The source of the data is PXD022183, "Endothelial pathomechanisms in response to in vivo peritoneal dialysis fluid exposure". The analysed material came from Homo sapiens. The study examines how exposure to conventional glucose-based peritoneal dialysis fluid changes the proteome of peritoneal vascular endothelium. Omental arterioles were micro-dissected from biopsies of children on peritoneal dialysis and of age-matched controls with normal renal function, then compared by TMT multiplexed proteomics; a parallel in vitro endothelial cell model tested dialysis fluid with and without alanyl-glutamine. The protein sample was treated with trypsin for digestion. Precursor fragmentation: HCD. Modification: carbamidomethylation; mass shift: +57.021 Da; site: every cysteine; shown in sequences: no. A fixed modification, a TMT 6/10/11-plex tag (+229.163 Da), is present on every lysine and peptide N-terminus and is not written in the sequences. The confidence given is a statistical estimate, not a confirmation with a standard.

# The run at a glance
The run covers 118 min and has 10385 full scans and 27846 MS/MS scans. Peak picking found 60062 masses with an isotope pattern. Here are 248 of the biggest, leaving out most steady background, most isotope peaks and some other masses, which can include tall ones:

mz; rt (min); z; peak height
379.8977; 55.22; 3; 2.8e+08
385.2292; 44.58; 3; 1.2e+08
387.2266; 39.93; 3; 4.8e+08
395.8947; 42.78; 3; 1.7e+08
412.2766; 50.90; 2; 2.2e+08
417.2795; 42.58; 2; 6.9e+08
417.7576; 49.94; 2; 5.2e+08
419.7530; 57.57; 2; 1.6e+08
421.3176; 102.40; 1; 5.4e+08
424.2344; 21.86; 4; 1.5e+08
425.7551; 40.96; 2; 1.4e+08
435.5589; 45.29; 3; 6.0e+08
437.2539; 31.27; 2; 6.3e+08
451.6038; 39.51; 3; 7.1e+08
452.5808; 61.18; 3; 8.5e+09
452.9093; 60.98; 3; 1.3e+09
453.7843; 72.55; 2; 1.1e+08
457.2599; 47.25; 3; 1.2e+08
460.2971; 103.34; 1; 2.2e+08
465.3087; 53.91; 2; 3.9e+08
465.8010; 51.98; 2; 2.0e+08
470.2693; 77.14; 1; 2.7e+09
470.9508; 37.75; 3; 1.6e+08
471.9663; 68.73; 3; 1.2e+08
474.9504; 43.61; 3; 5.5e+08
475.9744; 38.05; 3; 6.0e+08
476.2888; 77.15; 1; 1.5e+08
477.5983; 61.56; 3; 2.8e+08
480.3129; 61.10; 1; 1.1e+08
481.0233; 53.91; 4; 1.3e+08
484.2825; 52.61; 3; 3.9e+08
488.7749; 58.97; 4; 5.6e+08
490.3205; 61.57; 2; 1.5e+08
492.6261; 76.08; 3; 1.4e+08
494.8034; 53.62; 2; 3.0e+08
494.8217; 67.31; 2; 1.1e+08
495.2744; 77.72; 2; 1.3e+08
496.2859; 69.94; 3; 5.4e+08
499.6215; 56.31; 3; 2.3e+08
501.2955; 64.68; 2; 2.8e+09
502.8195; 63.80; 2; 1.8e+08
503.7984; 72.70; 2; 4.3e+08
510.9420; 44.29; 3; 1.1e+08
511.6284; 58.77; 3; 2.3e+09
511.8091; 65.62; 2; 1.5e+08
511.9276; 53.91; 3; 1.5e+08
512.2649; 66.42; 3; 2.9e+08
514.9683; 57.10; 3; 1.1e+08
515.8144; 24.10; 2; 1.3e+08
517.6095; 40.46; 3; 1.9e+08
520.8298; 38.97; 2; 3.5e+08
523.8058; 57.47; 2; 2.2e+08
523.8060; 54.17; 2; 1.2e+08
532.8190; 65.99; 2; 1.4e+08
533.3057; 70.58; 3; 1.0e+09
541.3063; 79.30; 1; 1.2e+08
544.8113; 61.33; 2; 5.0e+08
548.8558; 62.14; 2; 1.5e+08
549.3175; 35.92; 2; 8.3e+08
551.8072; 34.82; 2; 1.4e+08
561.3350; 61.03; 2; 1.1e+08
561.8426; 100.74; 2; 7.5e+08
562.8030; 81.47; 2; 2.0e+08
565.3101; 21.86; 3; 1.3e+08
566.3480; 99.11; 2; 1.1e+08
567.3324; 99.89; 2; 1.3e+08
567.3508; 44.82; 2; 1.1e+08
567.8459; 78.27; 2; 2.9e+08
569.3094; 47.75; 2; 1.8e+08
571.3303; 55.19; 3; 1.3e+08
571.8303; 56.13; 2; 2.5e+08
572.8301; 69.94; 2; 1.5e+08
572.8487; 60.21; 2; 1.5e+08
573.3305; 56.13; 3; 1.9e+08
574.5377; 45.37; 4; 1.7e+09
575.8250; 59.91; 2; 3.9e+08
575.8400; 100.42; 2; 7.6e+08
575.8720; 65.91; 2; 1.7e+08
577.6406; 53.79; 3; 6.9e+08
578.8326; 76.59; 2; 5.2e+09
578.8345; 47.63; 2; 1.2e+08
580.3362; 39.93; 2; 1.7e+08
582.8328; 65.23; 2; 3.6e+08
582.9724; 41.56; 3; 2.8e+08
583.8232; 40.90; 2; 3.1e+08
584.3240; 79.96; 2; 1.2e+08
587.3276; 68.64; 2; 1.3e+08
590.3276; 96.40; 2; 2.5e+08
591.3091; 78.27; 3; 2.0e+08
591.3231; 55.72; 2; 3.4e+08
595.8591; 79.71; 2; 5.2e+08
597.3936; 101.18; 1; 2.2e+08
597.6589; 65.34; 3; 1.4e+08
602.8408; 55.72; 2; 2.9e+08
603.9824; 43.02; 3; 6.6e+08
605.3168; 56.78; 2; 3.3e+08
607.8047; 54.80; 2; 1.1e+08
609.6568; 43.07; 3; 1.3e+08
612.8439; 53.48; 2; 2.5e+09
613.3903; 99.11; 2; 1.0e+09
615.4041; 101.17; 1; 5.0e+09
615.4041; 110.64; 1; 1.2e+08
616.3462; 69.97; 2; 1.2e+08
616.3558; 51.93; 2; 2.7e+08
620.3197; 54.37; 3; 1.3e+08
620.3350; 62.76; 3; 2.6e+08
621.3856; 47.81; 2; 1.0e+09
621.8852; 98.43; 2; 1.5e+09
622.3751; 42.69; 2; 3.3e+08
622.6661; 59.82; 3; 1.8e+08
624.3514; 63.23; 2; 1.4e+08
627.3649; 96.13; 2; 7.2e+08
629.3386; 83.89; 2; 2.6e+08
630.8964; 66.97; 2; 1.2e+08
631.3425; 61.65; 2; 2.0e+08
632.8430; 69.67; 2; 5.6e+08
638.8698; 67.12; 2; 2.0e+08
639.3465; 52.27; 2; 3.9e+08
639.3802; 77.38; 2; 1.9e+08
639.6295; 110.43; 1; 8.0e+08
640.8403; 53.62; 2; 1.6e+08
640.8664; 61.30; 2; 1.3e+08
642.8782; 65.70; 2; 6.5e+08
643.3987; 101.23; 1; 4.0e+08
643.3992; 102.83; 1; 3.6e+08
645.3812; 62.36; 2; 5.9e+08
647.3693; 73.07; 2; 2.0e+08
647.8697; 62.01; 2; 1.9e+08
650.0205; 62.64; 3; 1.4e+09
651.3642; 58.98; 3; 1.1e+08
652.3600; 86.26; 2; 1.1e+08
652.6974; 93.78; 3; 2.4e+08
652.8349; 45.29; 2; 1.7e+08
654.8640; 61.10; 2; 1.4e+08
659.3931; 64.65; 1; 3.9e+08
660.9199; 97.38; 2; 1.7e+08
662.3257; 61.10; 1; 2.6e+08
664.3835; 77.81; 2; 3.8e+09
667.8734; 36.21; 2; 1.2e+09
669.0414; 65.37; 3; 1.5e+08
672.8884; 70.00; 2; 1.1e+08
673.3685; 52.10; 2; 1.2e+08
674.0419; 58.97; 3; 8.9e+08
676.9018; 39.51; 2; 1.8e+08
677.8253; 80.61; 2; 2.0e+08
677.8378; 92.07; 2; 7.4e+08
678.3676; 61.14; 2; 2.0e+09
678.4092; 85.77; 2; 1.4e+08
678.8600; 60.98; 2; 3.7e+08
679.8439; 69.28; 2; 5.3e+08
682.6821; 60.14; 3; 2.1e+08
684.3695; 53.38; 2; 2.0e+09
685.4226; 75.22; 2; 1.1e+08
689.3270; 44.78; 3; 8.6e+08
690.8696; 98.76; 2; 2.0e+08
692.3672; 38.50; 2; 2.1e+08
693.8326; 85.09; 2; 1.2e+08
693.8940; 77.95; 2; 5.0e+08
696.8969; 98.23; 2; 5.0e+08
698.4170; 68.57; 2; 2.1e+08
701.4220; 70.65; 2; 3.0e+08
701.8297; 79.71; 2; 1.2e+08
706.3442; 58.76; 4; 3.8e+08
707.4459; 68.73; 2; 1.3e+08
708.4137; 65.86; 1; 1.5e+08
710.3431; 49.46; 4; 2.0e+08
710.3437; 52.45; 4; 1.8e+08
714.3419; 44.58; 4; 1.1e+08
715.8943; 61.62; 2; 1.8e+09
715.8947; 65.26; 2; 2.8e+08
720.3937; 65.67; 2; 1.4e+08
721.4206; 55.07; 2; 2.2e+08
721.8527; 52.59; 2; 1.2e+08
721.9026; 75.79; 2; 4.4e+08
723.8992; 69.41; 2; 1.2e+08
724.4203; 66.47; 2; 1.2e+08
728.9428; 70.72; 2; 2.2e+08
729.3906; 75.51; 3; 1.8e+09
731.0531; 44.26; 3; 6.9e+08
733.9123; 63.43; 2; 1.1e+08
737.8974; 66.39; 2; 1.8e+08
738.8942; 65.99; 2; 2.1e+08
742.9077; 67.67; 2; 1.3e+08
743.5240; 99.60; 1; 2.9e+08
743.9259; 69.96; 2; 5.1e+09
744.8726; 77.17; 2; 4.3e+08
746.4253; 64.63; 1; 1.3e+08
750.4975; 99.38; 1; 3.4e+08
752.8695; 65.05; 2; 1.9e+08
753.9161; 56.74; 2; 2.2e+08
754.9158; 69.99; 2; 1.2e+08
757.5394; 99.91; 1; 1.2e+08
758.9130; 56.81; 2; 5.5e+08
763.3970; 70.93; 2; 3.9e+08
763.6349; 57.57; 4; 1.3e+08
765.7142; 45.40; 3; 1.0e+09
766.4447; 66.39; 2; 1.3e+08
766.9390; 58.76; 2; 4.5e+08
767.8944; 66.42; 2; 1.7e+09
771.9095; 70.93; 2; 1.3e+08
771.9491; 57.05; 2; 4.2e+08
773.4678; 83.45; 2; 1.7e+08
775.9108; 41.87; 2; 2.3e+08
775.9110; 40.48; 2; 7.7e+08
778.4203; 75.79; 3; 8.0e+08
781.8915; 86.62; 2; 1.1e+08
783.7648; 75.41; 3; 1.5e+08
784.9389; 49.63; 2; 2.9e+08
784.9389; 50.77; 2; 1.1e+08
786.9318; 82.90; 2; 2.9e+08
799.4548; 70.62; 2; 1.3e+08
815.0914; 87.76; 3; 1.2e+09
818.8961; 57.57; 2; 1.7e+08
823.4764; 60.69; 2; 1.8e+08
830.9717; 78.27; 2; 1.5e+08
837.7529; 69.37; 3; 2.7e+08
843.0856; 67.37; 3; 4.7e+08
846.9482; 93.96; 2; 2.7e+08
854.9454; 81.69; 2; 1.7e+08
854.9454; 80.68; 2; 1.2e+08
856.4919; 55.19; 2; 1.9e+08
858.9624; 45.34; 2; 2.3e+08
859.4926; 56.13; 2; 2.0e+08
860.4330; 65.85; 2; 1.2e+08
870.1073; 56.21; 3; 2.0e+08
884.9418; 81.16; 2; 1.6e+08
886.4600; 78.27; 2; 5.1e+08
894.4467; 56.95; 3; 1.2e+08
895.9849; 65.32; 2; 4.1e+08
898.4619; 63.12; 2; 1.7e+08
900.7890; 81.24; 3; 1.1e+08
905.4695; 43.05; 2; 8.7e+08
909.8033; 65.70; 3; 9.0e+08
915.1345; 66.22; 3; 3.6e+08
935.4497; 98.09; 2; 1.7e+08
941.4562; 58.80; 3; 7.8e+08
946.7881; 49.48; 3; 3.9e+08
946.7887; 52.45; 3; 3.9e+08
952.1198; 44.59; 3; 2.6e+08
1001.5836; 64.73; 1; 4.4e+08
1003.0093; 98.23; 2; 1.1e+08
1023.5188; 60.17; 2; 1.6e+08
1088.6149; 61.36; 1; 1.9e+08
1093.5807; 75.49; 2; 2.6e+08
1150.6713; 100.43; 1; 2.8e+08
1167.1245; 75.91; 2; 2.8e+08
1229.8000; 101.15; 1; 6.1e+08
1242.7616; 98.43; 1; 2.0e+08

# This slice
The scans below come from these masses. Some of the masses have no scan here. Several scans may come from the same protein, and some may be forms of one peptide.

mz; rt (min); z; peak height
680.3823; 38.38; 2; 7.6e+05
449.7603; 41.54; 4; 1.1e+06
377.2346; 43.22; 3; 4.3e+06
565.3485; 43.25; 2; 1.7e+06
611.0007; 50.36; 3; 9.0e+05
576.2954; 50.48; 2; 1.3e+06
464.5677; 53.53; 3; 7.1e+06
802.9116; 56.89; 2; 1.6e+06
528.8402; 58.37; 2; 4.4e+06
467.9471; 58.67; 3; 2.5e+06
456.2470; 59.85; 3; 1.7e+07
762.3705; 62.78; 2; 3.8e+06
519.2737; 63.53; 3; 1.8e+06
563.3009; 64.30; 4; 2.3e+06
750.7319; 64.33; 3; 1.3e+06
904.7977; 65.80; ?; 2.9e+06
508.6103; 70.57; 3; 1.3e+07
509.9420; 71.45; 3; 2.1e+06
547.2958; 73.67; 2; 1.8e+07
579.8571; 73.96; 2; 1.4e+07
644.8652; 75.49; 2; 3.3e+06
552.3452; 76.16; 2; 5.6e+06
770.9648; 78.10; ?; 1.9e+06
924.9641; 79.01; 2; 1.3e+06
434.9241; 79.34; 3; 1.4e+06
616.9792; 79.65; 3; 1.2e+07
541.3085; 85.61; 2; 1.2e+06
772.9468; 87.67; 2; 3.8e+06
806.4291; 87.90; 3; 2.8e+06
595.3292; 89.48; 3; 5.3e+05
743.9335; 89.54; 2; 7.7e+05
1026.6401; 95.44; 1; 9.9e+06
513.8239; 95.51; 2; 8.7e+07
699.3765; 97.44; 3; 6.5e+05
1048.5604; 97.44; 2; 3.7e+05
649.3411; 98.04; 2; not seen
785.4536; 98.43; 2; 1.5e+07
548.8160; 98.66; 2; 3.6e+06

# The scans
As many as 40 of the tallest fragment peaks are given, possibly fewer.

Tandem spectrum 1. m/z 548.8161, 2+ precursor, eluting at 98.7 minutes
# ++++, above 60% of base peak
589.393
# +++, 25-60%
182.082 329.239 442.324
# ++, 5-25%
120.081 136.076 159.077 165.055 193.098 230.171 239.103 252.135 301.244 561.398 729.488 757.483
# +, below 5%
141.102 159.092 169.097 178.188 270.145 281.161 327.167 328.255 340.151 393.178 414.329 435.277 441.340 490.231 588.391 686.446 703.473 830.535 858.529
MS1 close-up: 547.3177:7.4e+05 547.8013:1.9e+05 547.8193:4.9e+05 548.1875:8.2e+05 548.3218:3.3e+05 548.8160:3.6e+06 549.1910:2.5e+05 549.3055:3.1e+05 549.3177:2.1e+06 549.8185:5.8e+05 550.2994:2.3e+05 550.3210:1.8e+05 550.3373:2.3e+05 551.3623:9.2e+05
Annotation: 120.08 (imm. F); 136.08 (imm. Y); 141.10 (internal-PA-CO); 159.08 (internal-TG); 169.10 (internal-PA); 182.08 (y1); 230.17 (whole tag); 239.10 (y2); 252.14 (internal-PAT-H2O); 270.15 (internal-PAT); 301.24 (a1); 327.17 (internal-PATG); 329.24 (b1); 340.15 (y3); 393.18 (y4-H2O); 414.33 (a2); 442.32 (b2); 490.23 (y5-H2O); 561.40 (a3); 589.39 (b3); 686.45 (b4); 729.49 (a5); 757.48 (b5); 830.54 (a6); 858.53 (b6)
Top hit: VLFPATGY, very strong
From: Fatty acid synthase (FASN, P49327)

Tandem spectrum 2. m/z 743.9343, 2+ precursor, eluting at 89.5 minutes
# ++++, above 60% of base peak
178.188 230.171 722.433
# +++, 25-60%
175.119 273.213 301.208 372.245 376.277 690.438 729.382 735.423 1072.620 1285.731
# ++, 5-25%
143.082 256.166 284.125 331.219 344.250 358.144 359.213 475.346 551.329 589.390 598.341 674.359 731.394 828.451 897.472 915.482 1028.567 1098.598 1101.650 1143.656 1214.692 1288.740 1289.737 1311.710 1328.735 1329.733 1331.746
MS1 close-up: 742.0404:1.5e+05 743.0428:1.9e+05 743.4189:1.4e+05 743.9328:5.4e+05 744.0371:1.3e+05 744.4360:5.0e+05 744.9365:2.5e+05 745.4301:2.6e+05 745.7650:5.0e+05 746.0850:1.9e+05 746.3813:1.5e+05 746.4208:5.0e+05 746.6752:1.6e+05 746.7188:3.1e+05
Annotation: 175.12 (y1); 230.17 (whole tag); 331.22 (a1); 359.21 (b1); 731.39 (b4); 735.42 (parent-NH3++)
Top hit: EVW(+15.99)ALVQAGIR, very weak / AASNAILASQRR, very weak
From: Fatty acid synthase (FASN, P49327), if the peptide is right

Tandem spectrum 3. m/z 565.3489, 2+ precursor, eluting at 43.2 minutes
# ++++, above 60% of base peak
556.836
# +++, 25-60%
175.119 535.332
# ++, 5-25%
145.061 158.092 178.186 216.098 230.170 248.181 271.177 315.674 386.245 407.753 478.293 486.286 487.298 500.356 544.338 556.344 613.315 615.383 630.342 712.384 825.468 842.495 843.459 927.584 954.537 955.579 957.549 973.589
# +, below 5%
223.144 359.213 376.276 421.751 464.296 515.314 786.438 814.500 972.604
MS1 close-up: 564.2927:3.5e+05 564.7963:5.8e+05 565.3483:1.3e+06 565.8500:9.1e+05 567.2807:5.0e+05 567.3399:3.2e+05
Annotation: 158.09 (y1-NH3); 175.12 (y1); 230.17 (whole tag); 271.18 (y2-NH3); 359.21 (b1); 386.25 (y6++); 421.75 (b5++); 478.29 (b6++); 500.36 (y4); 515.31 (b2); 556.34 (parent-H2O++); 556.84 (parent-NH3++); 613.32 (b3-NH3); 615.38 (y5); 630.34 (b3); 712.38 (b4-NH3); 814.50 (a5); 825.47 (b5-NH3); 842.50 (b5); 927.58 (a6); 955.58 (b6)
Top hit: ERDVILR, very strong
From: Cytochrome b-c1 complex subunit 1, mitochondrial (UQCRC1, P31930)

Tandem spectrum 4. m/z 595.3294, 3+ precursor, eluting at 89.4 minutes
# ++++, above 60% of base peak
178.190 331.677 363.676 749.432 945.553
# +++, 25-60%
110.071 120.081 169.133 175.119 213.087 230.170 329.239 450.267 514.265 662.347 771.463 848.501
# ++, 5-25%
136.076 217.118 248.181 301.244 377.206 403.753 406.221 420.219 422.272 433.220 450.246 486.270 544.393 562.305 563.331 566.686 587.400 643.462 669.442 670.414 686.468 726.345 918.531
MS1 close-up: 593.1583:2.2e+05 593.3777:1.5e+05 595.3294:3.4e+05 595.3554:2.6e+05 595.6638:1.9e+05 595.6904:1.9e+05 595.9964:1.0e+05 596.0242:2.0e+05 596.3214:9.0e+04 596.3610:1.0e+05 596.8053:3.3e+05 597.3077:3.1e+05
Annotation: 110.07 (imm. H); 120.08 (imm. F); 175.12 (y1); 213.09 (internal-PD); 230.17 (whole tag); 363.68 (b4++); 377.21 (b1); 420.22 (b5++); 433.22 (y4-NH3); 450.25 (y4); 450.27 (b2-CH4SO); 486.27 (a2); 514.27 (b2); 563.33 (y5); 662.35 (b4-CH4SO); 726.35 (b4); 749.43 (y7); 848.50 (y8); 945.55 (y9)
Top hit: M(+15.99)HPDIPVSVIFGAR, very strong
From: 1-acylglycerol-3-phosphate O-acyltransferase ABHD5 (ABHD5, Q8WTS1)

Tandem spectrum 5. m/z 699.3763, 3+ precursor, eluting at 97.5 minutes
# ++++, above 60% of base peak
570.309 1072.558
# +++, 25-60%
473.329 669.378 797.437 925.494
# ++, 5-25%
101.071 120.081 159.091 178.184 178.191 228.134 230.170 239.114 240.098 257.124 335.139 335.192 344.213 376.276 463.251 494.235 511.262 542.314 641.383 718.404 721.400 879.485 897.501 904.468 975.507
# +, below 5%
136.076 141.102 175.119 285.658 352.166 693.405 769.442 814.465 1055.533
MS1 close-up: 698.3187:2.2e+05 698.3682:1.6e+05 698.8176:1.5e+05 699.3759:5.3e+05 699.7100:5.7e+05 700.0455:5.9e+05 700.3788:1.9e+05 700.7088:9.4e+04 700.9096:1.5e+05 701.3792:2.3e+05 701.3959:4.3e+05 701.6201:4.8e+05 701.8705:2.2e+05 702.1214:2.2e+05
Annotation: 101.07 (imm. Q); 120.08 (imm. F); 159.09 (imm. W); 228.13 (internal-VQ); 230.17 (whole tag); 257.12 (internal-QQ); 344.21 (b2); 352.17 (y2); 511.26 (internal-PAGER); 542.31 (a4); 570.31 (b4); 641.38 (a5); 669.38 (b5); 718.40 (y5); 769.44 (a6); 797.44 (b6); 897.50 (a7); 904.47 (y7); 925.49 (b7); 975.51 (y8); 1055.53 (y9-NH3); 1072.56 (y9)
Top hit: GGPEVQQVPAGERPLWF, very strong
From: Fatty acid synthase (FASN, P49327)

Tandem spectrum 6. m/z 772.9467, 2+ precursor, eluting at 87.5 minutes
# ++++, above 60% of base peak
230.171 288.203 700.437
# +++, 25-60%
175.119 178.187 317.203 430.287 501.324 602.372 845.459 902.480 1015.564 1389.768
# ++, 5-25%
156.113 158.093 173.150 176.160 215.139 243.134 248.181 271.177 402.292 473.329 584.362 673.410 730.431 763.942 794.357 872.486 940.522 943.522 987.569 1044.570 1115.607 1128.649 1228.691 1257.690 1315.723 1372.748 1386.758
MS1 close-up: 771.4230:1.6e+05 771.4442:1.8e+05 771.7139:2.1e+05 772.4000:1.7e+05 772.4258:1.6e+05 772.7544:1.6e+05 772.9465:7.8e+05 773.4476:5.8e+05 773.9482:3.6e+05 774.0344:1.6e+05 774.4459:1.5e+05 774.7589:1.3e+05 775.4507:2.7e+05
Annotation: 158.09 (y1-NH3); 175.12 (y1); 215.14 (internal-IE-CO); 230.17 (whole tag); 243.13 (internal-IE); 271.18 (y2-NH3); 288.20 (y2); 317.20 (b1); 402.29 (a2); 430.29 (b2); 473.33 (a3); 501.32 (b3); 584.36 (b4-H2O); 602.37 (b4); 673.41 (b5); 700.44 (y6); 730.43 (b6); 763.94 (parent-H2O++); 845.46 (b7); 872.49 (y8); 902.48 (b8); 943.52 (y9); 987.57 (a9); 1015.56 (b9); 1044.57 (y10); 1115.61 (y11); 1128.65 (b10); 1228.69 (y12); 1257.69 (b11)
Top hit: SLATAGDGLIELR, very strong
From: Prohibitin 1 (PHB1, P35232)

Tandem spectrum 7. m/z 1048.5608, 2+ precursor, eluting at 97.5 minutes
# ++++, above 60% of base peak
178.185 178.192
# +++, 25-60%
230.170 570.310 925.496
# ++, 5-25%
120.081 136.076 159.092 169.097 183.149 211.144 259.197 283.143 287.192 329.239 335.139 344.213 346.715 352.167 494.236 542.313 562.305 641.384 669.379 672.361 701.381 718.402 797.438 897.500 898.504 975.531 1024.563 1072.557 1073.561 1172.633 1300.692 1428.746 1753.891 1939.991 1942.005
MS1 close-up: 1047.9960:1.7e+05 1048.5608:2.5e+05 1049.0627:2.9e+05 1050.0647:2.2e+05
The same neutral mass as scan 5, in a different charge state and at about the same time. The peaks in common include that scan's b2, b4, b5, b6, b7, y2, y5 and y9.
Annotation: 120.08 (imm. F); 159.09 (imm. W); 230.17 (whole tag); 259.20 (a1); 287.19 (b1); 344.21 (b2); 352.17 (y2); 542.31 (a4); 562.31 (y4); 570.31 (b4); 641.38 (a5); 669.38 (b5); 701.38 (y5-NH3); 718.40 (y5); 797.44 (b6); 897.50 (a7); 925.50 (b7); 1024.56 (b8); 1072.56 (y9); 1073.56 (y9 isotope)
Top hit: GGPEVQQVPAGERPLWF, very strong
From: Fatty acid synthase (FASN, P49327)

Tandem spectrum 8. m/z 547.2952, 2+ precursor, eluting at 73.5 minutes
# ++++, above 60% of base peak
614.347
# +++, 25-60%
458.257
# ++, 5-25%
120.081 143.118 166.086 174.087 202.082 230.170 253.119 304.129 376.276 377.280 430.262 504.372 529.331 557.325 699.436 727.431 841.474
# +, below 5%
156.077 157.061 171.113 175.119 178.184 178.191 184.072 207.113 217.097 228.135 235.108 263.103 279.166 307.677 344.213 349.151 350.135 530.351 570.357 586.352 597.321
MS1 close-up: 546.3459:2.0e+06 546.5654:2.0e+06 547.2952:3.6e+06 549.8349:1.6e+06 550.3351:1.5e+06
Annotation: 120.08 (imm. F); 143.12 (internal-GI-CO); 166.09 (y1); 171.11 (internal-GI); 174.09 (internal-NS-CO); 184.07 (internal-NS-H2O); 202.08 (internal-NS); 228.14 (internal-IN); 230.17 (whole tag); 235.11 (y2-H2O); 253.12 (y2); 344.21 (b2); 349.15 (y3-H2O); 350.14 (y3-NH3); 430.26 (a3); 458.26 (b3); 529.33 (a4); 557.33 (b4); 586.35 (a5); 597.32 (b5-NH3); 614.35 (b5); 699.44 (a6); 727.43 (b6); 841.47 (b7)
Top hit: GGNVGINSF, very strong
From: Fatty acid synthase (FASN, P49327)

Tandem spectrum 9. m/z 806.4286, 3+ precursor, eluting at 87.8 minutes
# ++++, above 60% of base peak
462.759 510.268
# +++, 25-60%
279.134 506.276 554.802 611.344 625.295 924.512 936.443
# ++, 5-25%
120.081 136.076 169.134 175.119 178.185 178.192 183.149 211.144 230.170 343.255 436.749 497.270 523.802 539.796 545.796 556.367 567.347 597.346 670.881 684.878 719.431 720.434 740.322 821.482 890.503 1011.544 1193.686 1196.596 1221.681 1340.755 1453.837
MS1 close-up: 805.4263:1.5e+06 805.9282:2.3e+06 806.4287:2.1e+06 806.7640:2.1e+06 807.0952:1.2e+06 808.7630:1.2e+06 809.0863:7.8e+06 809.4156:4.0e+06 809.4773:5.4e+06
Annotation: 120.08 (imm. F); 175.12 (y1); 183.15 (internal-PI-CO); 211.14 (internal-PI); 230.17 (whole tag); 462.76 (b6++); 497.27 (b7-H2O++); 506.28 (b7++); 510.27 (y4); 545.80 (b8-H2O++); 554.80 (b8++); 567.35 (b3-NH3); 611.34 (b9++); 625.30 (y5); 684.88 (b10++); 740.32 (y6); 924.51 (b6); 936.44 (y8); 1011.54 (b7); 1193.69 (a9); 1196.60 (y10); 1221.68 (b9)
Top hit: RPTPQDSPIFLPVDDTSFR, very strong
From: Fatty acid synthase (FASN, P49327)

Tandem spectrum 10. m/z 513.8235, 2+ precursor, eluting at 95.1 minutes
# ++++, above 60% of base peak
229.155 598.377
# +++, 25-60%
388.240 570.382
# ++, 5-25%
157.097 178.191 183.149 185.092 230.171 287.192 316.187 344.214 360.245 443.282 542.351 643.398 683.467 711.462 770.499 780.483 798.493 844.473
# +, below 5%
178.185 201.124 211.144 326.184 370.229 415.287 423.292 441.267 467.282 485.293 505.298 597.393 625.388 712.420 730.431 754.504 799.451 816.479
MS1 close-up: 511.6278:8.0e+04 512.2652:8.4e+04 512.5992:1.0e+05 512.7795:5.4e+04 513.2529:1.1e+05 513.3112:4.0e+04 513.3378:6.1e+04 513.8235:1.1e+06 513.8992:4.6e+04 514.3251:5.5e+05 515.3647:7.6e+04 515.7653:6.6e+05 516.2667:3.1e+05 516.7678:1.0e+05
Annotation: 157.10 (internal-SP-CO); 185.09 (internal-SP); 201.12 (internal-IS); 211.14 (y2-H2O); 229.16 (y2); 230.17 (whole tag); 287.19 (b1); 316.19 (y3); 360.25 (a2); 370.23 (b2-H2O); 388.24 (b2); 467.28 (b3-H2O); 485.29 (b3); 542.35 (y5); 570.38 (a4); 598.38 (b4); 683.47 (a5); 711.46 (b5); 770.50 (a6); 780.48 (b6-H2O); 798.49 (b6)
Top hit: GTPLISPL, very strong
From: Fatty acid synthase (FASN, P49327)

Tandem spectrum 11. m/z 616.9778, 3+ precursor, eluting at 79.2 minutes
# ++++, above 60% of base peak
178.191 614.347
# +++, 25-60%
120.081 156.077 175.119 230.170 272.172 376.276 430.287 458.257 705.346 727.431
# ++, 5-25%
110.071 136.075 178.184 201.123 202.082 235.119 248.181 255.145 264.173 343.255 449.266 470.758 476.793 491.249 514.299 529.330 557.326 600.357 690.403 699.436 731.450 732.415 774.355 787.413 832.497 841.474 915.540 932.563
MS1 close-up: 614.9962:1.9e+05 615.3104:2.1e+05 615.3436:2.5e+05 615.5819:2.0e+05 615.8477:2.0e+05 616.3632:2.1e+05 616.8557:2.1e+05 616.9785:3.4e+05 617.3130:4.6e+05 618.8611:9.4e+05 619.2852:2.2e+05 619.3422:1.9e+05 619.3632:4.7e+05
Against scan 8, this peptide measures about 755.34 Da heavier. Shared peaks include that scan's b3, b4, b5, b6 and b7.
Annotation: 110.07 (imm. H); 120.08 (imm. F); 156.08 (y1); 202.08 (internal-GGS); 230.17 (whole tag); 255.15 (y2); 458.26 (b3); 529.33 (a4); 557.33 (b4); 614.35 (b5); 699.44 (a6); 727.43 (b6); 774.36 (y8); 841.47 (b7)
Top hit: GGNVGINSFGFGGSNVH, very strong
From: Fatty acid synthase (FASN, P49327)

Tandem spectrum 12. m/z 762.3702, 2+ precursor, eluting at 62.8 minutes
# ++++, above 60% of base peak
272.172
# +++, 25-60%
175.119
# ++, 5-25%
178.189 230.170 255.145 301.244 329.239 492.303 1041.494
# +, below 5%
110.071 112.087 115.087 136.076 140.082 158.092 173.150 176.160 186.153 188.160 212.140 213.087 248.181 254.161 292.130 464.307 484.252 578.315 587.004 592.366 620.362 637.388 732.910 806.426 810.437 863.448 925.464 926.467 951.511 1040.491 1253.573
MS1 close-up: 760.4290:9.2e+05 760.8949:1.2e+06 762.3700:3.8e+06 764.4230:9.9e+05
Annotation: 112.09 (imm. R-NH3); 136.08 (imm. Y); 158.09 (y1-NH3); 175.12 (y1); 213.09 (internal-DP); 230.17 (whole tag); 254.16 (y2-H2O); 255.15 (y2-NH3); 272.17 (y2); 292.13 (internal-YQ); 301.24 (a1); 329.24 (b1); 464.31 (a2); 484.25 (y4); 492.30 (b2); 592.37 (a3); 620.36 (b3); 810.44 (b4); 925.46 (b5); 1040.49 (b6)
Top hit: VYQW(+3.99)DDPDPR, strong
From: Fatty acid synthase (FASN, P49327)

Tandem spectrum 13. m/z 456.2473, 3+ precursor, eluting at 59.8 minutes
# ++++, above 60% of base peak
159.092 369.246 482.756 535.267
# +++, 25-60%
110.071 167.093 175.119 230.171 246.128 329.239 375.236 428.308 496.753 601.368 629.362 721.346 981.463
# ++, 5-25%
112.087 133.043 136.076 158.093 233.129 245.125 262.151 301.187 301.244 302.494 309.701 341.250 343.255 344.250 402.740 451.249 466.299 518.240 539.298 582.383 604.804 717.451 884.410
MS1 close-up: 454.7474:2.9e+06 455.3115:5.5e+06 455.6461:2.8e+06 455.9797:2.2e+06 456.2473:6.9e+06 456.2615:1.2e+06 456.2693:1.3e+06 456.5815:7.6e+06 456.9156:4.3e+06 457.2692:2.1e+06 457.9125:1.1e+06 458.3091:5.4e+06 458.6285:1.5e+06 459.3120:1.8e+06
Annotation: 112.09 (imm. R-NH3); 133.04 (imm. C(cam)); 136.08 (imm. Y); 158.09 (y1-NH3); 159.09 (imm. W); 175.12 (y1); 230.17 (whole tag); 245.13 (y2-NH3); 262.15 (y2); 375.24 (y3); 466.30 (b2-NH3); 496.75 (b5++); 518.24 (y4-NH3); 535.27 (y4); 629.36 (b3-NH3); 721.35 (y5); 884.41 (y6); 981.46 (y7)
Top hit: RPYWCISR, very strong
From: Isoleucine--tRNA ligase, mitochondrial (IARS2, Q9NSE4)

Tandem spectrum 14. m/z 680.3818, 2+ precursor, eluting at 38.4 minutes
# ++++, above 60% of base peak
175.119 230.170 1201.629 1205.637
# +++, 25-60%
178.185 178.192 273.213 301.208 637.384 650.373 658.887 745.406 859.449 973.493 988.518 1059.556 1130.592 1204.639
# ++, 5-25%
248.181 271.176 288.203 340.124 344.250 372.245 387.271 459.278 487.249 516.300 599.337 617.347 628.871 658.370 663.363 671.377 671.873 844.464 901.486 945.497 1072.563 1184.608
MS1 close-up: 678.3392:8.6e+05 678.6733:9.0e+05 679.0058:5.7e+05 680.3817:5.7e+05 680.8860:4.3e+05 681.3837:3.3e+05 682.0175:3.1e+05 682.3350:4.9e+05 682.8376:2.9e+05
Annotation: 175.12 (y1); 230.17 (whole tag); 271.18 (y2-NH3); 273.21 (a1); 288.20 (y2); 301.21 (b1); 344.25 (a2); 372.25 (b2); 387.27 (y3); 459.28 (b3); 516.30 (b4); 599.34 (b5-H2O); 617.35 (b5); 671.38 (parent-H2O++); 671.87 (parent-NH3++); 745.41 (b6); 844.46 (y7); 859.45 (b7); 901.49 (y8); 945.50 (a8); 973.49 (b8); 988.52 (y9); 1059.56 (y10); 1072.56 (b9)
Top hit: AASGTQNNVLR, very strong
From: Complement component C7 (C7, P10643)

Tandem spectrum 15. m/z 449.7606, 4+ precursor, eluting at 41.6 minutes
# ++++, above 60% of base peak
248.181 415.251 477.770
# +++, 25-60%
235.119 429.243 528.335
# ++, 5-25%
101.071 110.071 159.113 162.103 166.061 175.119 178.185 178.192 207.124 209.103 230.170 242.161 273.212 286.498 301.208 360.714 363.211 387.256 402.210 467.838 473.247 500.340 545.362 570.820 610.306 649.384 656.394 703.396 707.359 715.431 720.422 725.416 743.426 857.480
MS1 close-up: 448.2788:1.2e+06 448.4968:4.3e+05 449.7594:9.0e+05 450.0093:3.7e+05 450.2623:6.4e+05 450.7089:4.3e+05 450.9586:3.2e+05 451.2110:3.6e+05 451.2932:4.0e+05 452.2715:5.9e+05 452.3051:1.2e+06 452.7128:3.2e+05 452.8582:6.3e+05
Annotation: 101.07 (imm. Q); 110.07 (imm. H); 175.12 (y1); 230.17 (whole tag); 387.26 (a2); 415.25 (b2); 500.34 (a3); 528.34 (b3); 656.39 (b4); 715.43 (a5); 725.42 (b5-H2O); 743.43 (b5)
Top hit: GQLQSHGVQAREVR picked at isotope +2, weak
From: RNA-binding protein 10 (RBM10, P98175), if the peptide is right

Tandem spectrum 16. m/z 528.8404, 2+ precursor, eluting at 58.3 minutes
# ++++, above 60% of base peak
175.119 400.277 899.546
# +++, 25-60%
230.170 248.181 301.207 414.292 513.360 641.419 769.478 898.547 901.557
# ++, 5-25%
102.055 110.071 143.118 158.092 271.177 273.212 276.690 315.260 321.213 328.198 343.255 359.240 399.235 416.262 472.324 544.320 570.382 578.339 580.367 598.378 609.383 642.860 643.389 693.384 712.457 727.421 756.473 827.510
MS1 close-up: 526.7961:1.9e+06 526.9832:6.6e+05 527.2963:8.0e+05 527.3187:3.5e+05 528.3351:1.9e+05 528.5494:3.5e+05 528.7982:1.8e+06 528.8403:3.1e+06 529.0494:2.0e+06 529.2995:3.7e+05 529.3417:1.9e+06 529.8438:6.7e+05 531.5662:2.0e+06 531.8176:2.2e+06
Annotation: 158.09 (y1-NH3); 175.12 (y1); 230.17 (whole tag); 271.18 (y2-NH3); 273.21 (a1); 301.21 (b1); 328.20 (y3-NH3); 399.24 (y4-NH3); 414.29 (b2); 416.26 (y4); 513.36 (b3); 544.32 (y5); 641.42 (b4); 643.39 (y6); 712.46 (b5); 756.47 (y7); 769.48 (b6)
Top hit: ALVQAGIR, very strong
From: Fatty acid synthase (FASN, P49327)

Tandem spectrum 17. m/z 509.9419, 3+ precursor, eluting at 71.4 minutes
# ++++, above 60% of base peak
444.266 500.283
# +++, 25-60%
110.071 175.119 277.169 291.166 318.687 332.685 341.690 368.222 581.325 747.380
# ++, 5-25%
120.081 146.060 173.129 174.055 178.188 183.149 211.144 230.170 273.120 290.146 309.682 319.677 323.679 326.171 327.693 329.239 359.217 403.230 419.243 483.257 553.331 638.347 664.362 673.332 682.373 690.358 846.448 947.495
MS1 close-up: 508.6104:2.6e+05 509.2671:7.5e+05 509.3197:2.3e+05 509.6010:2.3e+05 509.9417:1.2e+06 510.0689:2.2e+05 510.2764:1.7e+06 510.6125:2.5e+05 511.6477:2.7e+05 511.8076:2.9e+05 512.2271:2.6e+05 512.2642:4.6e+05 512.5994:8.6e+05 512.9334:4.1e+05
Annotation: 110.07 (imm. H); 175.12 (y1); 183.15 (internal-PL-CO); 211.14 (internal-PL); 230.17 (whole tag); 273.12 (y2-NH3); 290.15 (y2); 291.17 (b3++); 326.17 (internal-PLD); 329.24 (b1); 332.69 (b4-H2O++); 341.69 (b4++); 403.23 (y3); 444.27 (b2); 483.26 (y4-NH3); 500.28 (y4); 553.33 (a3); 581.33 (b3); 664.36 (b4-H2O); 673.33 (y5-NH3); 682.37 (b4); 690.36 (y5); 747.38 (y6); 846.45 (y7); 947.50 (y8)
Top hit: VDHTVGW(+3.99)PLDR, strong
From: Electron transfer flavoprotein-ubiquinone oxidoreductase, mitochondrial (ETFDH, Q16134)

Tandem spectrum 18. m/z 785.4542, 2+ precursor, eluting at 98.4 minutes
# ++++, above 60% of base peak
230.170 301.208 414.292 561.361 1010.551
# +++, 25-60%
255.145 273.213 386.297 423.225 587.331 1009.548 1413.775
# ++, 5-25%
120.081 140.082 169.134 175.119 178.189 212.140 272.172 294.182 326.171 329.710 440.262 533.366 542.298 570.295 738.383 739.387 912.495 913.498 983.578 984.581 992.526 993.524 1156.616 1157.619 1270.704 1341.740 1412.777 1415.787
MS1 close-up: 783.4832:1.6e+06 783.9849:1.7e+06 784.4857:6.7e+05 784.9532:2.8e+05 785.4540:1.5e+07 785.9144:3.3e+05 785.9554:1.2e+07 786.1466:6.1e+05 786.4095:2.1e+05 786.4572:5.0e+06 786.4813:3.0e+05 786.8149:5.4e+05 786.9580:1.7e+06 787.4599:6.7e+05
Annotation: 120.08 (imm. F); 175.12 (y1); 230.17 (whole tag); 255.15 (y2-NH3); 272.17 (y2); 273.21 (a1); 294.18 (internal-PPV); 301.21 (b1); 326.17 (internal-PVE); 386.30 (a2); 414.29 (b2); 423.23 (internal-PPVE); 440.26 (y4); 533.37 (a3); 561.36 (b3); 570.30 (internal-PPVEF); 587.33 (y5); 912.50 (y8); 983.58 (b7); 992.53 (y9-NH3); 1009.55 (y9); 1156.62 (y10)
Top hit: ALFPPVEFPAPR, very strong
From: Fatty acid synthase (FASN, P49327)

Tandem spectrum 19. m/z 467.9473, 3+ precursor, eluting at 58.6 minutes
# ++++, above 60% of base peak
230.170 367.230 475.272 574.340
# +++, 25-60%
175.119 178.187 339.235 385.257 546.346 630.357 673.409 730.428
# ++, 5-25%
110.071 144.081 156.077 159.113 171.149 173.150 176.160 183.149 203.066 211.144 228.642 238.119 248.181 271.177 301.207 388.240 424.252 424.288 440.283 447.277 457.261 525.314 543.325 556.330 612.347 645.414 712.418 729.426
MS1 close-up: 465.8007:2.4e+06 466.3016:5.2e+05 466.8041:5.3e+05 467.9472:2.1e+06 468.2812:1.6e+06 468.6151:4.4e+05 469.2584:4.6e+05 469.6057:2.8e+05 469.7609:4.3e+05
Annotation: 175.12 (y1); 183.15 (internal-PI-CO); 211.14 (internal-PI); 230.17 (whole tag); 271.18 (y2-NH3); 301.21 (b1); 385.26 (y3); 388.24 (b2); 447.28 (a3); 457.26 (b3-H2O); 475.27 (b3); 525.31 (y5-H2O); 543.33 (y5); 546.35 (a4); 556.33 (b4-H2O); 574.34 (b4); 612.35 (y6-H2O); 630.36 (y6); 645.41 (a5); 673.41 (b5); 729.43 (y7)
Top hit: ASSVVVSGTPIR, very strong
From: Fumarylacetoacetase (FAH, P16930)

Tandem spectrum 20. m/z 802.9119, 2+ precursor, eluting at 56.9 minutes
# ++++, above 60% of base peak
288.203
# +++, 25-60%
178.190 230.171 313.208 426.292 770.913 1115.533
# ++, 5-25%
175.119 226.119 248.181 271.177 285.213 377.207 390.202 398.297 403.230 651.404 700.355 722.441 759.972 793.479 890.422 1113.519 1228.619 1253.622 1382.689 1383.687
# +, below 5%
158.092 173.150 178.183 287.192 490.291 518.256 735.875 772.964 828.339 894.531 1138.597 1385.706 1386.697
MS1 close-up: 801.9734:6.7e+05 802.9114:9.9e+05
Annotation: 158.09 (y1-NH3); 175.12 (y1); 230.17 (whole tag); 271.18 (y2-NH3); 288.20 (y2); 377.21 (b1); 403.23 (y3); 426.29 (b2-CH4SO); 490.29 (b2); 518.26 (y4); 651.40 (b4-CH4SO); 722.44 (b5-CH4SO); 770.91 (parent-CH4SO++); 793.48 (b6-CH4SO); 890.42 (y8); 894.53 (b7-CH4SO); 1115.53 (y10); 1138.60 (b9-CH4SO); 1228.62 (y11); 1253.62 (b10-CH4SO)
Top hit: M(+15.99)LPQAATEDDIR, very strong
From: RNA-binding protein 10 (RBM10, P98175)

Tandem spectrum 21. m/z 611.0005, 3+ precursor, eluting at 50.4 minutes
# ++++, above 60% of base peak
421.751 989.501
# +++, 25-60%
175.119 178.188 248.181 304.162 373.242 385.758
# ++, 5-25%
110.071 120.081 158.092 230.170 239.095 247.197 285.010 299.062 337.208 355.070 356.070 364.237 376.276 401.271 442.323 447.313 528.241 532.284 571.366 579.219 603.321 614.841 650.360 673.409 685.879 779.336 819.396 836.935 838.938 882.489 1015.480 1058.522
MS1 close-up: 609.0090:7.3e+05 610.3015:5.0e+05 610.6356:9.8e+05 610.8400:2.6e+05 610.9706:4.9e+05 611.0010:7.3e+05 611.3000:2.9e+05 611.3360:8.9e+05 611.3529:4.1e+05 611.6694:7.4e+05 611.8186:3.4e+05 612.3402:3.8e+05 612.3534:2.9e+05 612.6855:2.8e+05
Annotation: 158.09 (y1-NH3); 175.12 (y1); 230.17 (whole tag); 364.24 (b4++); 421.75 (b5++); 442.32 (b2); 532.28 (y5); 571.37 (b3); 603.32 (y6); 614.84 (b9++); 650.36 (b10++); 685.88 (b11++); 819.40 (y8); 882.49 (b6-NH3); 989.50 (y10)
Top hit: IVERDGLSEAAAQSR, very strong
From: Bifunctional coenzyme A synthase (COASY, Q13057)

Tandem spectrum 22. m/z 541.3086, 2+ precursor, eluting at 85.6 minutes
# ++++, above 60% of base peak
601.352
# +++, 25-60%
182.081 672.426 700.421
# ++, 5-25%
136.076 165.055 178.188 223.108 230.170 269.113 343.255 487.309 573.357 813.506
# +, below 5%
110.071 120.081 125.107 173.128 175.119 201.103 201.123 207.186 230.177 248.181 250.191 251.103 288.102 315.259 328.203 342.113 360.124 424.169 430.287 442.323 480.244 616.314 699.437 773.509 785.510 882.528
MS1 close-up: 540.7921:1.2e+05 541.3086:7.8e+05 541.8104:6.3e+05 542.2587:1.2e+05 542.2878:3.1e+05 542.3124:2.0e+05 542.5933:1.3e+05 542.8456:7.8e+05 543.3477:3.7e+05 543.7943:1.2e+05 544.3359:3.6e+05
Annotation: 136.08 (imm. Y); 173.13 (internal-LS-CO); 182.08 (y1); 201.12 (internal-LS); 230.17 (whole tag); 251.10 (y2-H2O); 269.11 (y2); 315.26 (a1); 343.26 (b1); 430.29 (b2); 487.31 (b3); 573.36 (a4); 601.35 (b4); 672.43 (a5); 700.42 (b5); 785.51 (a6); 813.51 (b6); 882.53 (b7-H2O)
Top hit: LSGNVLSY, very strong
From: Complement component C7 (C7, P10643)

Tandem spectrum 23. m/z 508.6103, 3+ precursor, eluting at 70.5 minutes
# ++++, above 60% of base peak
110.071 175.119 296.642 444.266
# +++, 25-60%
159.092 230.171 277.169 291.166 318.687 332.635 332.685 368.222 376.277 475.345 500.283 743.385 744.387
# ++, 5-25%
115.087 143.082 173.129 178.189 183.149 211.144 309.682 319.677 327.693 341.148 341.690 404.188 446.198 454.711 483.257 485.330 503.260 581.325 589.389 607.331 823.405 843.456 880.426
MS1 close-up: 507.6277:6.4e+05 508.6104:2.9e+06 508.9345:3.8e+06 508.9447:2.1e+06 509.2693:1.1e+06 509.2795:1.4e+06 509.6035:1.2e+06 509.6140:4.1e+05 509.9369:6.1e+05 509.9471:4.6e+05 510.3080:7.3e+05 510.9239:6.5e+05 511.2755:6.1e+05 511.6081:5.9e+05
Against scan 17, the neutral mass is about 3.99 Da lighter. The peaks in common include that scan's b2, b3, b3++, b4++, y1 and y4. Shifted by that mass: that scan's y6 to 743.39.
Annotation: 110.07 (imm. H); 159.09 (imm. W); 175.12 (y1); 183.15 (internal-PL-CO); 211.14 (internal-PL); 230.17 (whole tag); 291.17 (b3++); 332.69 (b4-H2O++); 341.69 (b4++); 444.27 (b2); 483.26 (y4-NH3); 500.28 (y4); 581.33 (b3); 743.39 (y6)
Top hit: VDHTVGWPLDR, very strong
From: Electron transfer flavoprotein-ubiquinone oxidoreductase, mitochondrial (ETFDH, Q16134)

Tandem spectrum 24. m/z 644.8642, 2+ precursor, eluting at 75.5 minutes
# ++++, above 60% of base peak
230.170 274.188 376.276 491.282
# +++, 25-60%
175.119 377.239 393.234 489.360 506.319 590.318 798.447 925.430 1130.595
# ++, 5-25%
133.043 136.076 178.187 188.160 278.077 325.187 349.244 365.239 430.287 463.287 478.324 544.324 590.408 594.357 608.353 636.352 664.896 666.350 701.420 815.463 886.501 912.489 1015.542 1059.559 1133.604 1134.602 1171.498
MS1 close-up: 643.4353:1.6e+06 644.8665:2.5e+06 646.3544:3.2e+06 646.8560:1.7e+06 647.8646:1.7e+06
Annotation: 175.12 (y1); 230.17 (whole tag); 274.19 (y2); 325.19 (internal-NPL); 349.24 (a1); 377.24 (b1); 463.29 (a2); 491.28 (b2); 636.35 (parent-NH3++); 701.42 (b4); 798.45 (y7); 815.46 (b5); 886.50 (b6); 912.49 (y8); 1015.54 (b7)
Top hit: FNPLNAEVR, very strong
From: Leucine-rich repeat-containing protein 20 (LRRC20, Q8TCA0)

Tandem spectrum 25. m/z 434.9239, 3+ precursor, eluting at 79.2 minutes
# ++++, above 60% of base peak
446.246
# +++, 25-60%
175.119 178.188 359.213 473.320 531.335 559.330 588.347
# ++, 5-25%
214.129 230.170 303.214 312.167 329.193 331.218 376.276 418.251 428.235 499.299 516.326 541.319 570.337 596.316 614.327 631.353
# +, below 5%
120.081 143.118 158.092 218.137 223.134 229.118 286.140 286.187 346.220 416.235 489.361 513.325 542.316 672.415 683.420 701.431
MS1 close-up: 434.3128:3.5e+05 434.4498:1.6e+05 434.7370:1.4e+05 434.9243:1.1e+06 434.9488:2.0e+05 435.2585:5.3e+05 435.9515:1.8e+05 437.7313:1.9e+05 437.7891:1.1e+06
Annotation: -
Top hit: no reliable match

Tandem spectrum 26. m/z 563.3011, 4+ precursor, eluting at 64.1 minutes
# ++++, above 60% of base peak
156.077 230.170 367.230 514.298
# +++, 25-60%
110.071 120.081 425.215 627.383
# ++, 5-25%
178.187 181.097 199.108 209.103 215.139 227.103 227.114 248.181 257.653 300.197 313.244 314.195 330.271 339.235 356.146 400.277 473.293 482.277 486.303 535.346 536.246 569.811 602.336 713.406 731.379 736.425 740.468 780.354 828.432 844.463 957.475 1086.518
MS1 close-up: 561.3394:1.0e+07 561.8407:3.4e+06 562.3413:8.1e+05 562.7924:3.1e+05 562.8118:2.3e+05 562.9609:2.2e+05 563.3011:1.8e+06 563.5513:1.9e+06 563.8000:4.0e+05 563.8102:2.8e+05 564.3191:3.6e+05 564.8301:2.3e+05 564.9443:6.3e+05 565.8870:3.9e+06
Annotation: 110.07 (imm. H); 120.08 (imm. F); 156.08 (y1); 181.10 (internal-PT-H2O); 199.11 (internal-PT); 209.10 (y2-H2O); 227.10 (internal-PE); 227.11 (y2); 230.17 (whole tag); 257.65 (b2++); 314.20 (b3++); 339.24 (a1); 356.15 (internal-PEE); 367.23 (b1); 425.22 (y4); 473.29 (internal-DK); 486.30 (a2); 514.30 (b2); 536.25 (y5-H2O); 602.34 (internal-EDK); 627.38 (b3); 713.41 (internal-KPEE); 731.38 (internal-EEDK); 740.47 (b4); 780.35 (y7)
Top hit: HFLLEEDKPEEPTAH, very strong
From: Fatty acid synthase (FASN, P49327)

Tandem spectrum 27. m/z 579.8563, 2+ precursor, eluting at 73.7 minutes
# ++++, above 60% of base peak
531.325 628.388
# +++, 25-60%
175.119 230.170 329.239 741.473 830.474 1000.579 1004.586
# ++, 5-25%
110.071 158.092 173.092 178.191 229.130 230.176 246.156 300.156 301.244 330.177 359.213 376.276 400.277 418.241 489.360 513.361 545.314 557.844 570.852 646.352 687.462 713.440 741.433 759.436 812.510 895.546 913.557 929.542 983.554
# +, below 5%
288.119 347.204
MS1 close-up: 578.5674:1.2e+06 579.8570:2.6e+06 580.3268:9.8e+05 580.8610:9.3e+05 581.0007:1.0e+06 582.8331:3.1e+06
Annotation: 158.09 (y1-NH3); 173.09 (internal-AT); 175.12 (y1); 229.13 (y2-NH3); 230.17 (whole tag); 246.16 (y2); 300.16 (internal-ALD); 301.24 (a1); 329.24 (b1); 330.18 (y3-NH3); 347.20 (y3); 400.28 (b2); 418.24 (y4); 513.36 (b3); 531.33 (y5); 570.85 (parent-H2O++); 628.39 (b4); 646.35 (y6); 741.43 (y7-H2O); 741.47 (b5); 759.44 (y7); 812.51 (b6); 830.47 (y8); 895.55 (b7-H2O); 913.56 (b7)
Top hit: VALDLATAR, very strong
From: Collagen alpha-1(XXVIII) chain (COL28A1, Q2UY09)

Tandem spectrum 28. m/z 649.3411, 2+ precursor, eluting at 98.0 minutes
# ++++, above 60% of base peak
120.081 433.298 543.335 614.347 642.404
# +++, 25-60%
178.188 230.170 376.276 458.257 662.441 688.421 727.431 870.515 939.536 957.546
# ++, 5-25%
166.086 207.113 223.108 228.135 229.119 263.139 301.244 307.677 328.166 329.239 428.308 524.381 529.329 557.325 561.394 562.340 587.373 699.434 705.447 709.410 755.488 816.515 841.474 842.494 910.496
Relative to scan 8, the neutral mass is about 204.09 Da heavier. Recurring here: that scan's b3, b4, b5, b6, b7 and y1.
Annotation: 120.08 (imm. F); 166.09 (y1); 223.11 (y2); 230.17 (whole tag); 458.26 (b3); 529.33 (a4); 557.33 (b4); 614.35 (b5); 699.43 (a6); 727.43 (b6); 841.47 (b7); 910.50 (b8-H2O)
Top hit: GGNVGINSFGF, very strong
From: Fatty acid synthase (FASN, P49327)

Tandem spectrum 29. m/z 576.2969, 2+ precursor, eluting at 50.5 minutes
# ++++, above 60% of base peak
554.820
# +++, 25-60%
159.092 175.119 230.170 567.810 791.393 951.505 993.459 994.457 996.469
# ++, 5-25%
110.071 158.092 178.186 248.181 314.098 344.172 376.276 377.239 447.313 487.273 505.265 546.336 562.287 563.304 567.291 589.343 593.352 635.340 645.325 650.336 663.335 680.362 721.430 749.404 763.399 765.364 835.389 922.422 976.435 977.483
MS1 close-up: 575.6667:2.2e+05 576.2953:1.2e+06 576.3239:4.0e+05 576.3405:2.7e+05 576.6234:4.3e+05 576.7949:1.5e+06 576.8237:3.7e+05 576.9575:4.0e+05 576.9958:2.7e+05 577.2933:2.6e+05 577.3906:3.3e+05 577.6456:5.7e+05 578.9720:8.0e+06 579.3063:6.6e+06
Annotation: 158.09 (y1-NH3); 159.09 (imm. W); 175.12 (y1); 230.17 (whole tag); 344.17 (y2-NH3); 505.27 (b3); 562.29 (b4); 567.29 (parent-H2O++); 635.34 (a5); 645.33 (b5-H2O); 663.34 (b5); 763.40 (a6); 791.39 (b6); 835.39 (y7)
Top hit: SGMGTQWR, very strong
From: Fatty acid synthase (FASN, P49327)

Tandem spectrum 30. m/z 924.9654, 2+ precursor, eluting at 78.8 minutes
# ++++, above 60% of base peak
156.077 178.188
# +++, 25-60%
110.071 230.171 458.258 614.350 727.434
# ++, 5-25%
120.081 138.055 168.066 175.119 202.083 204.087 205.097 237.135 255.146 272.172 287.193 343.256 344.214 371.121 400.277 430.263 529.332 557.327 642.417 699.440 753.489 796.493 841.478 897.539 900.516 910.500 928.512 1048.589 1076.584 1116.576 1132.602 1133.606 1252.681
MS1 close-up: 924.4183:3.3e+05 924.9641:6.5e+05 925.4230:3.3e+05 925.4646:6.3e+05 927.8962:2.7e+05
Same neutral mass as scan 11, in a different charge state and at about the same time. The peaks in common include that scan's b3, b4, b5, b6, b7, y1 and y2.
Annotation: 110.07 (imm. H); 120.08 (imm. F); 156.08 (y1); 202.08 (internal-NS); 205.10 (internal-FG); 230.17 (whole tag); 237.14 (y2-H2O); 255.15 (y2); 287.19 (b1); 344.21 (b2); 430.26 (a3); 458.26 (b3); 529.33 (a4); 557.33 (b4); 614.35 (b5); 699.44 (a6); 727.43 (b6); 841.48 (b7); 900.52 (a8); 910.50 (b8-H2O); 928.51 (b8); 1132.60 (b10); 1133.61 (b10 isotope)
Top hit: GGNVGINSFGFGGSNVH, very strong
From: Fatty acid synthase (FASN, P49327)

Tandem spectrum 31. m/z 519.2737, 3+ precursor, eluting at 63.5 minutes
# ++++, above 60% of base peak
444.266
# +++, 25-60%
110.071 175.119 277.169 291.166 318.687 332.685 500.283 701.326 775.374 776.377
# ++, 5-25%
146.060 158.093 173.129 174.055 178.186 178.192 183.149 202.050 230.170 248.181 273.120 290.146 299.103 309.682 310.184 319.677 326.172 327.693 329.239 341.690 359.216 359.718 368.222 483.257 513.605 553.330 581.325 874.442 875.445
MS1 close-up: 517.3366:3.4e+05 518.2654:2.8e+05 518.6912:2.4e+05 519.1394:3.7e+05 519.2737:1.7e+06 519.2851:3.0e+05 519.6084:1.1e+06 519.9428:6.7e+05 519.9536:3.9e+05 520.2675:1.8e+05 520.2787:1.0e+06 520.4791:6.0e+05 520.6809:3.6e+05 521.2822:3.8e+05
Against scan 23, the neutral mass is about 31.99 Da heavier. Recurring here: that scan's b2, b3, b3++, b4++, y1 and y4. Moved by the same mass: that scan's y6 to 775.37.
Annotation: 110.07 (imm. H); 158.09 (y1-NH3); 175.12 (y1); 230.17 (whole tag); 273.12 (y2-NH3); 290.15 (y2); 291.17 (b3++); 326.17 (internal-PLD); 329.24 (b1); 332.69 (b4-H2O++); 341.69 (b4++); 444.27 (b2); 483.26 (y4-NH3); 500.28 (y4); 553.33 (a3); 581.33 (b3); 701.33 (y5-NH3); 775.37 (y6); 776.38 (y6 isotope); 874.44 (y7)
Top hit: VDHTVGW(+31.99)PLDR, strong
From: Electron transfer flavoprotein-ubiquinone oxidoreductase, mitochondrial (ETFDH, Q16134)

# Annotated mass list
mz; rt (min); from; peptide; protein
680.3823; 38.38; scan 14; AASGTQNNVLR; C7
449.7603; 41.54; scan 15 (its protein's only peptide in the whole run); GQLQSHGVQAREVR picked at isotope +2 (uncertain); RBM10, if the peptide is right (rests on one peptide)
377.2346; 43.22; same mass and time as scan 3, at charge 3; ERDVILR; UQCRC1
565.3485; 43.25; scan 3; ERDVILR; UQCRC1
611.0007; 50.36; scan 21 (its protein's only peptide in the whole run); IVERDGLSEAAAQSR; COASY (rests on one peptide)
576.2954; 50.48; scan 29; SGMGTQWR; FASN
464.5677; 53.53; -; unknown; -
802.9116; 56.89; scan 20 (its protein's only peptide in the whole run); M(+15.99)LPQAATEDDIR; RBM10 (rests on one peptide)
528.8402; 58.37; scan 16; ALVQAGIR; FASN
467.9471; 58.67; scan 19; ASSVVVSGTPIR; FAH
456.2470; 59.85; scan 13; RPYWCISR; IARS2
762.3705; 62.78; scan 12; VYQW(+3.99)DDPDPR; FASN
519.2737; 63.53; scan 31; VDHTVGW(+31.99)PLDR; ETFDH
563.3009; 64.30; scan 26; HFLLEEDKPEEPTAH; FASN
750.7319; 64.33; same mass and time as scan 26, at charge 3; HFLLEEDKPEEPTAH; FASN
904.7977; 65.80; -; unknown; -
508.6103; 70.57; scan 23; VDHTVGWPLDR; ETFDH
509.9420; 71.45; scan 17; VDHTVGW(+3.99)PLDR; ETFDH
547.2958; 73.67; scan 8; GGNVGINSF; FASN
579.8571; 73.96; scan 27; VALDLATAR; COL28A1
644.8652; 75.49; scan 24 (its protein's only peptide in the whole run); FNPLNAEVR; LRRC20 (rests on one peptide)
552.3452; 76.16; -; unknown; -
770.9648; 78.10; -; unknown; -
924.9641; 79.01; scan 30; GGNVGINSFGFGGSNVH; FASN
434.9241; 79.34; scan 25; unknown; -
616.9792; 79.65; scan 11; GGNVGINSFGFGGSNVH; FASN
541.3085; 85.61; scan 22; LSGNVLSY; C7
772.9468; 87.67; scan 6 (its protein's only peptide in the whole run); SLATAGDGLIELR; PHB1 (rests on one peptide)
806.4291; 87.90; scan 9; RPTPQDSPIFLPVDDTSFR; FASN
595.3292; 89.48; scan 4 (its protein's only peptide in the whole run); M(+15.99)HPDIPVSVIFGAR; ABHD5 (rests on one peptide)
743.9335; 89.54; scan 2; EVW(+15.99)ALVQAGIR (only a guess); FASN, if the peptide is right
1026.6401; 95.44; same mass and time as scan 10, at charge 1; GTPLISPL; FASN
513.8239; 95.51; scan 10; GTPLISPL; FASN
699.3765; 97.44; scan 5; GGPEVQQVPAGERPLWF; FASN
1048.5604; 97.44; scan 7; GGPEVQQVPAGERPLWF; FASN
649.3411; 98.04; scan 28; GGNVGINSFGF; FASN
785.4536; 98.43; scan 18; ALFPPVEFPAPR; FASN
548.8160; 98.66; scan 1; VLFPATGY; FASN

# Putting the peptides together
- Scans 1, 5, 7, 8, 9, 10, 11, 12, 16, 18, 26, 28, 29 and 30: 12 peptides of Fatty acid synthase (FASN, P49327). These scans cover residues 385-401, 478-494, 497-504, 814-833, 884-891, 958-967, 1405-1423, 1516-1530 and 1812-1819 of its 2511 residues. Scan 2 may belong here too.
- Scans 14 and 22: 2 peptides of Complement component C7 (C7, P10643). These scans cover residues 179-186 and 362-372 of its 843 residues.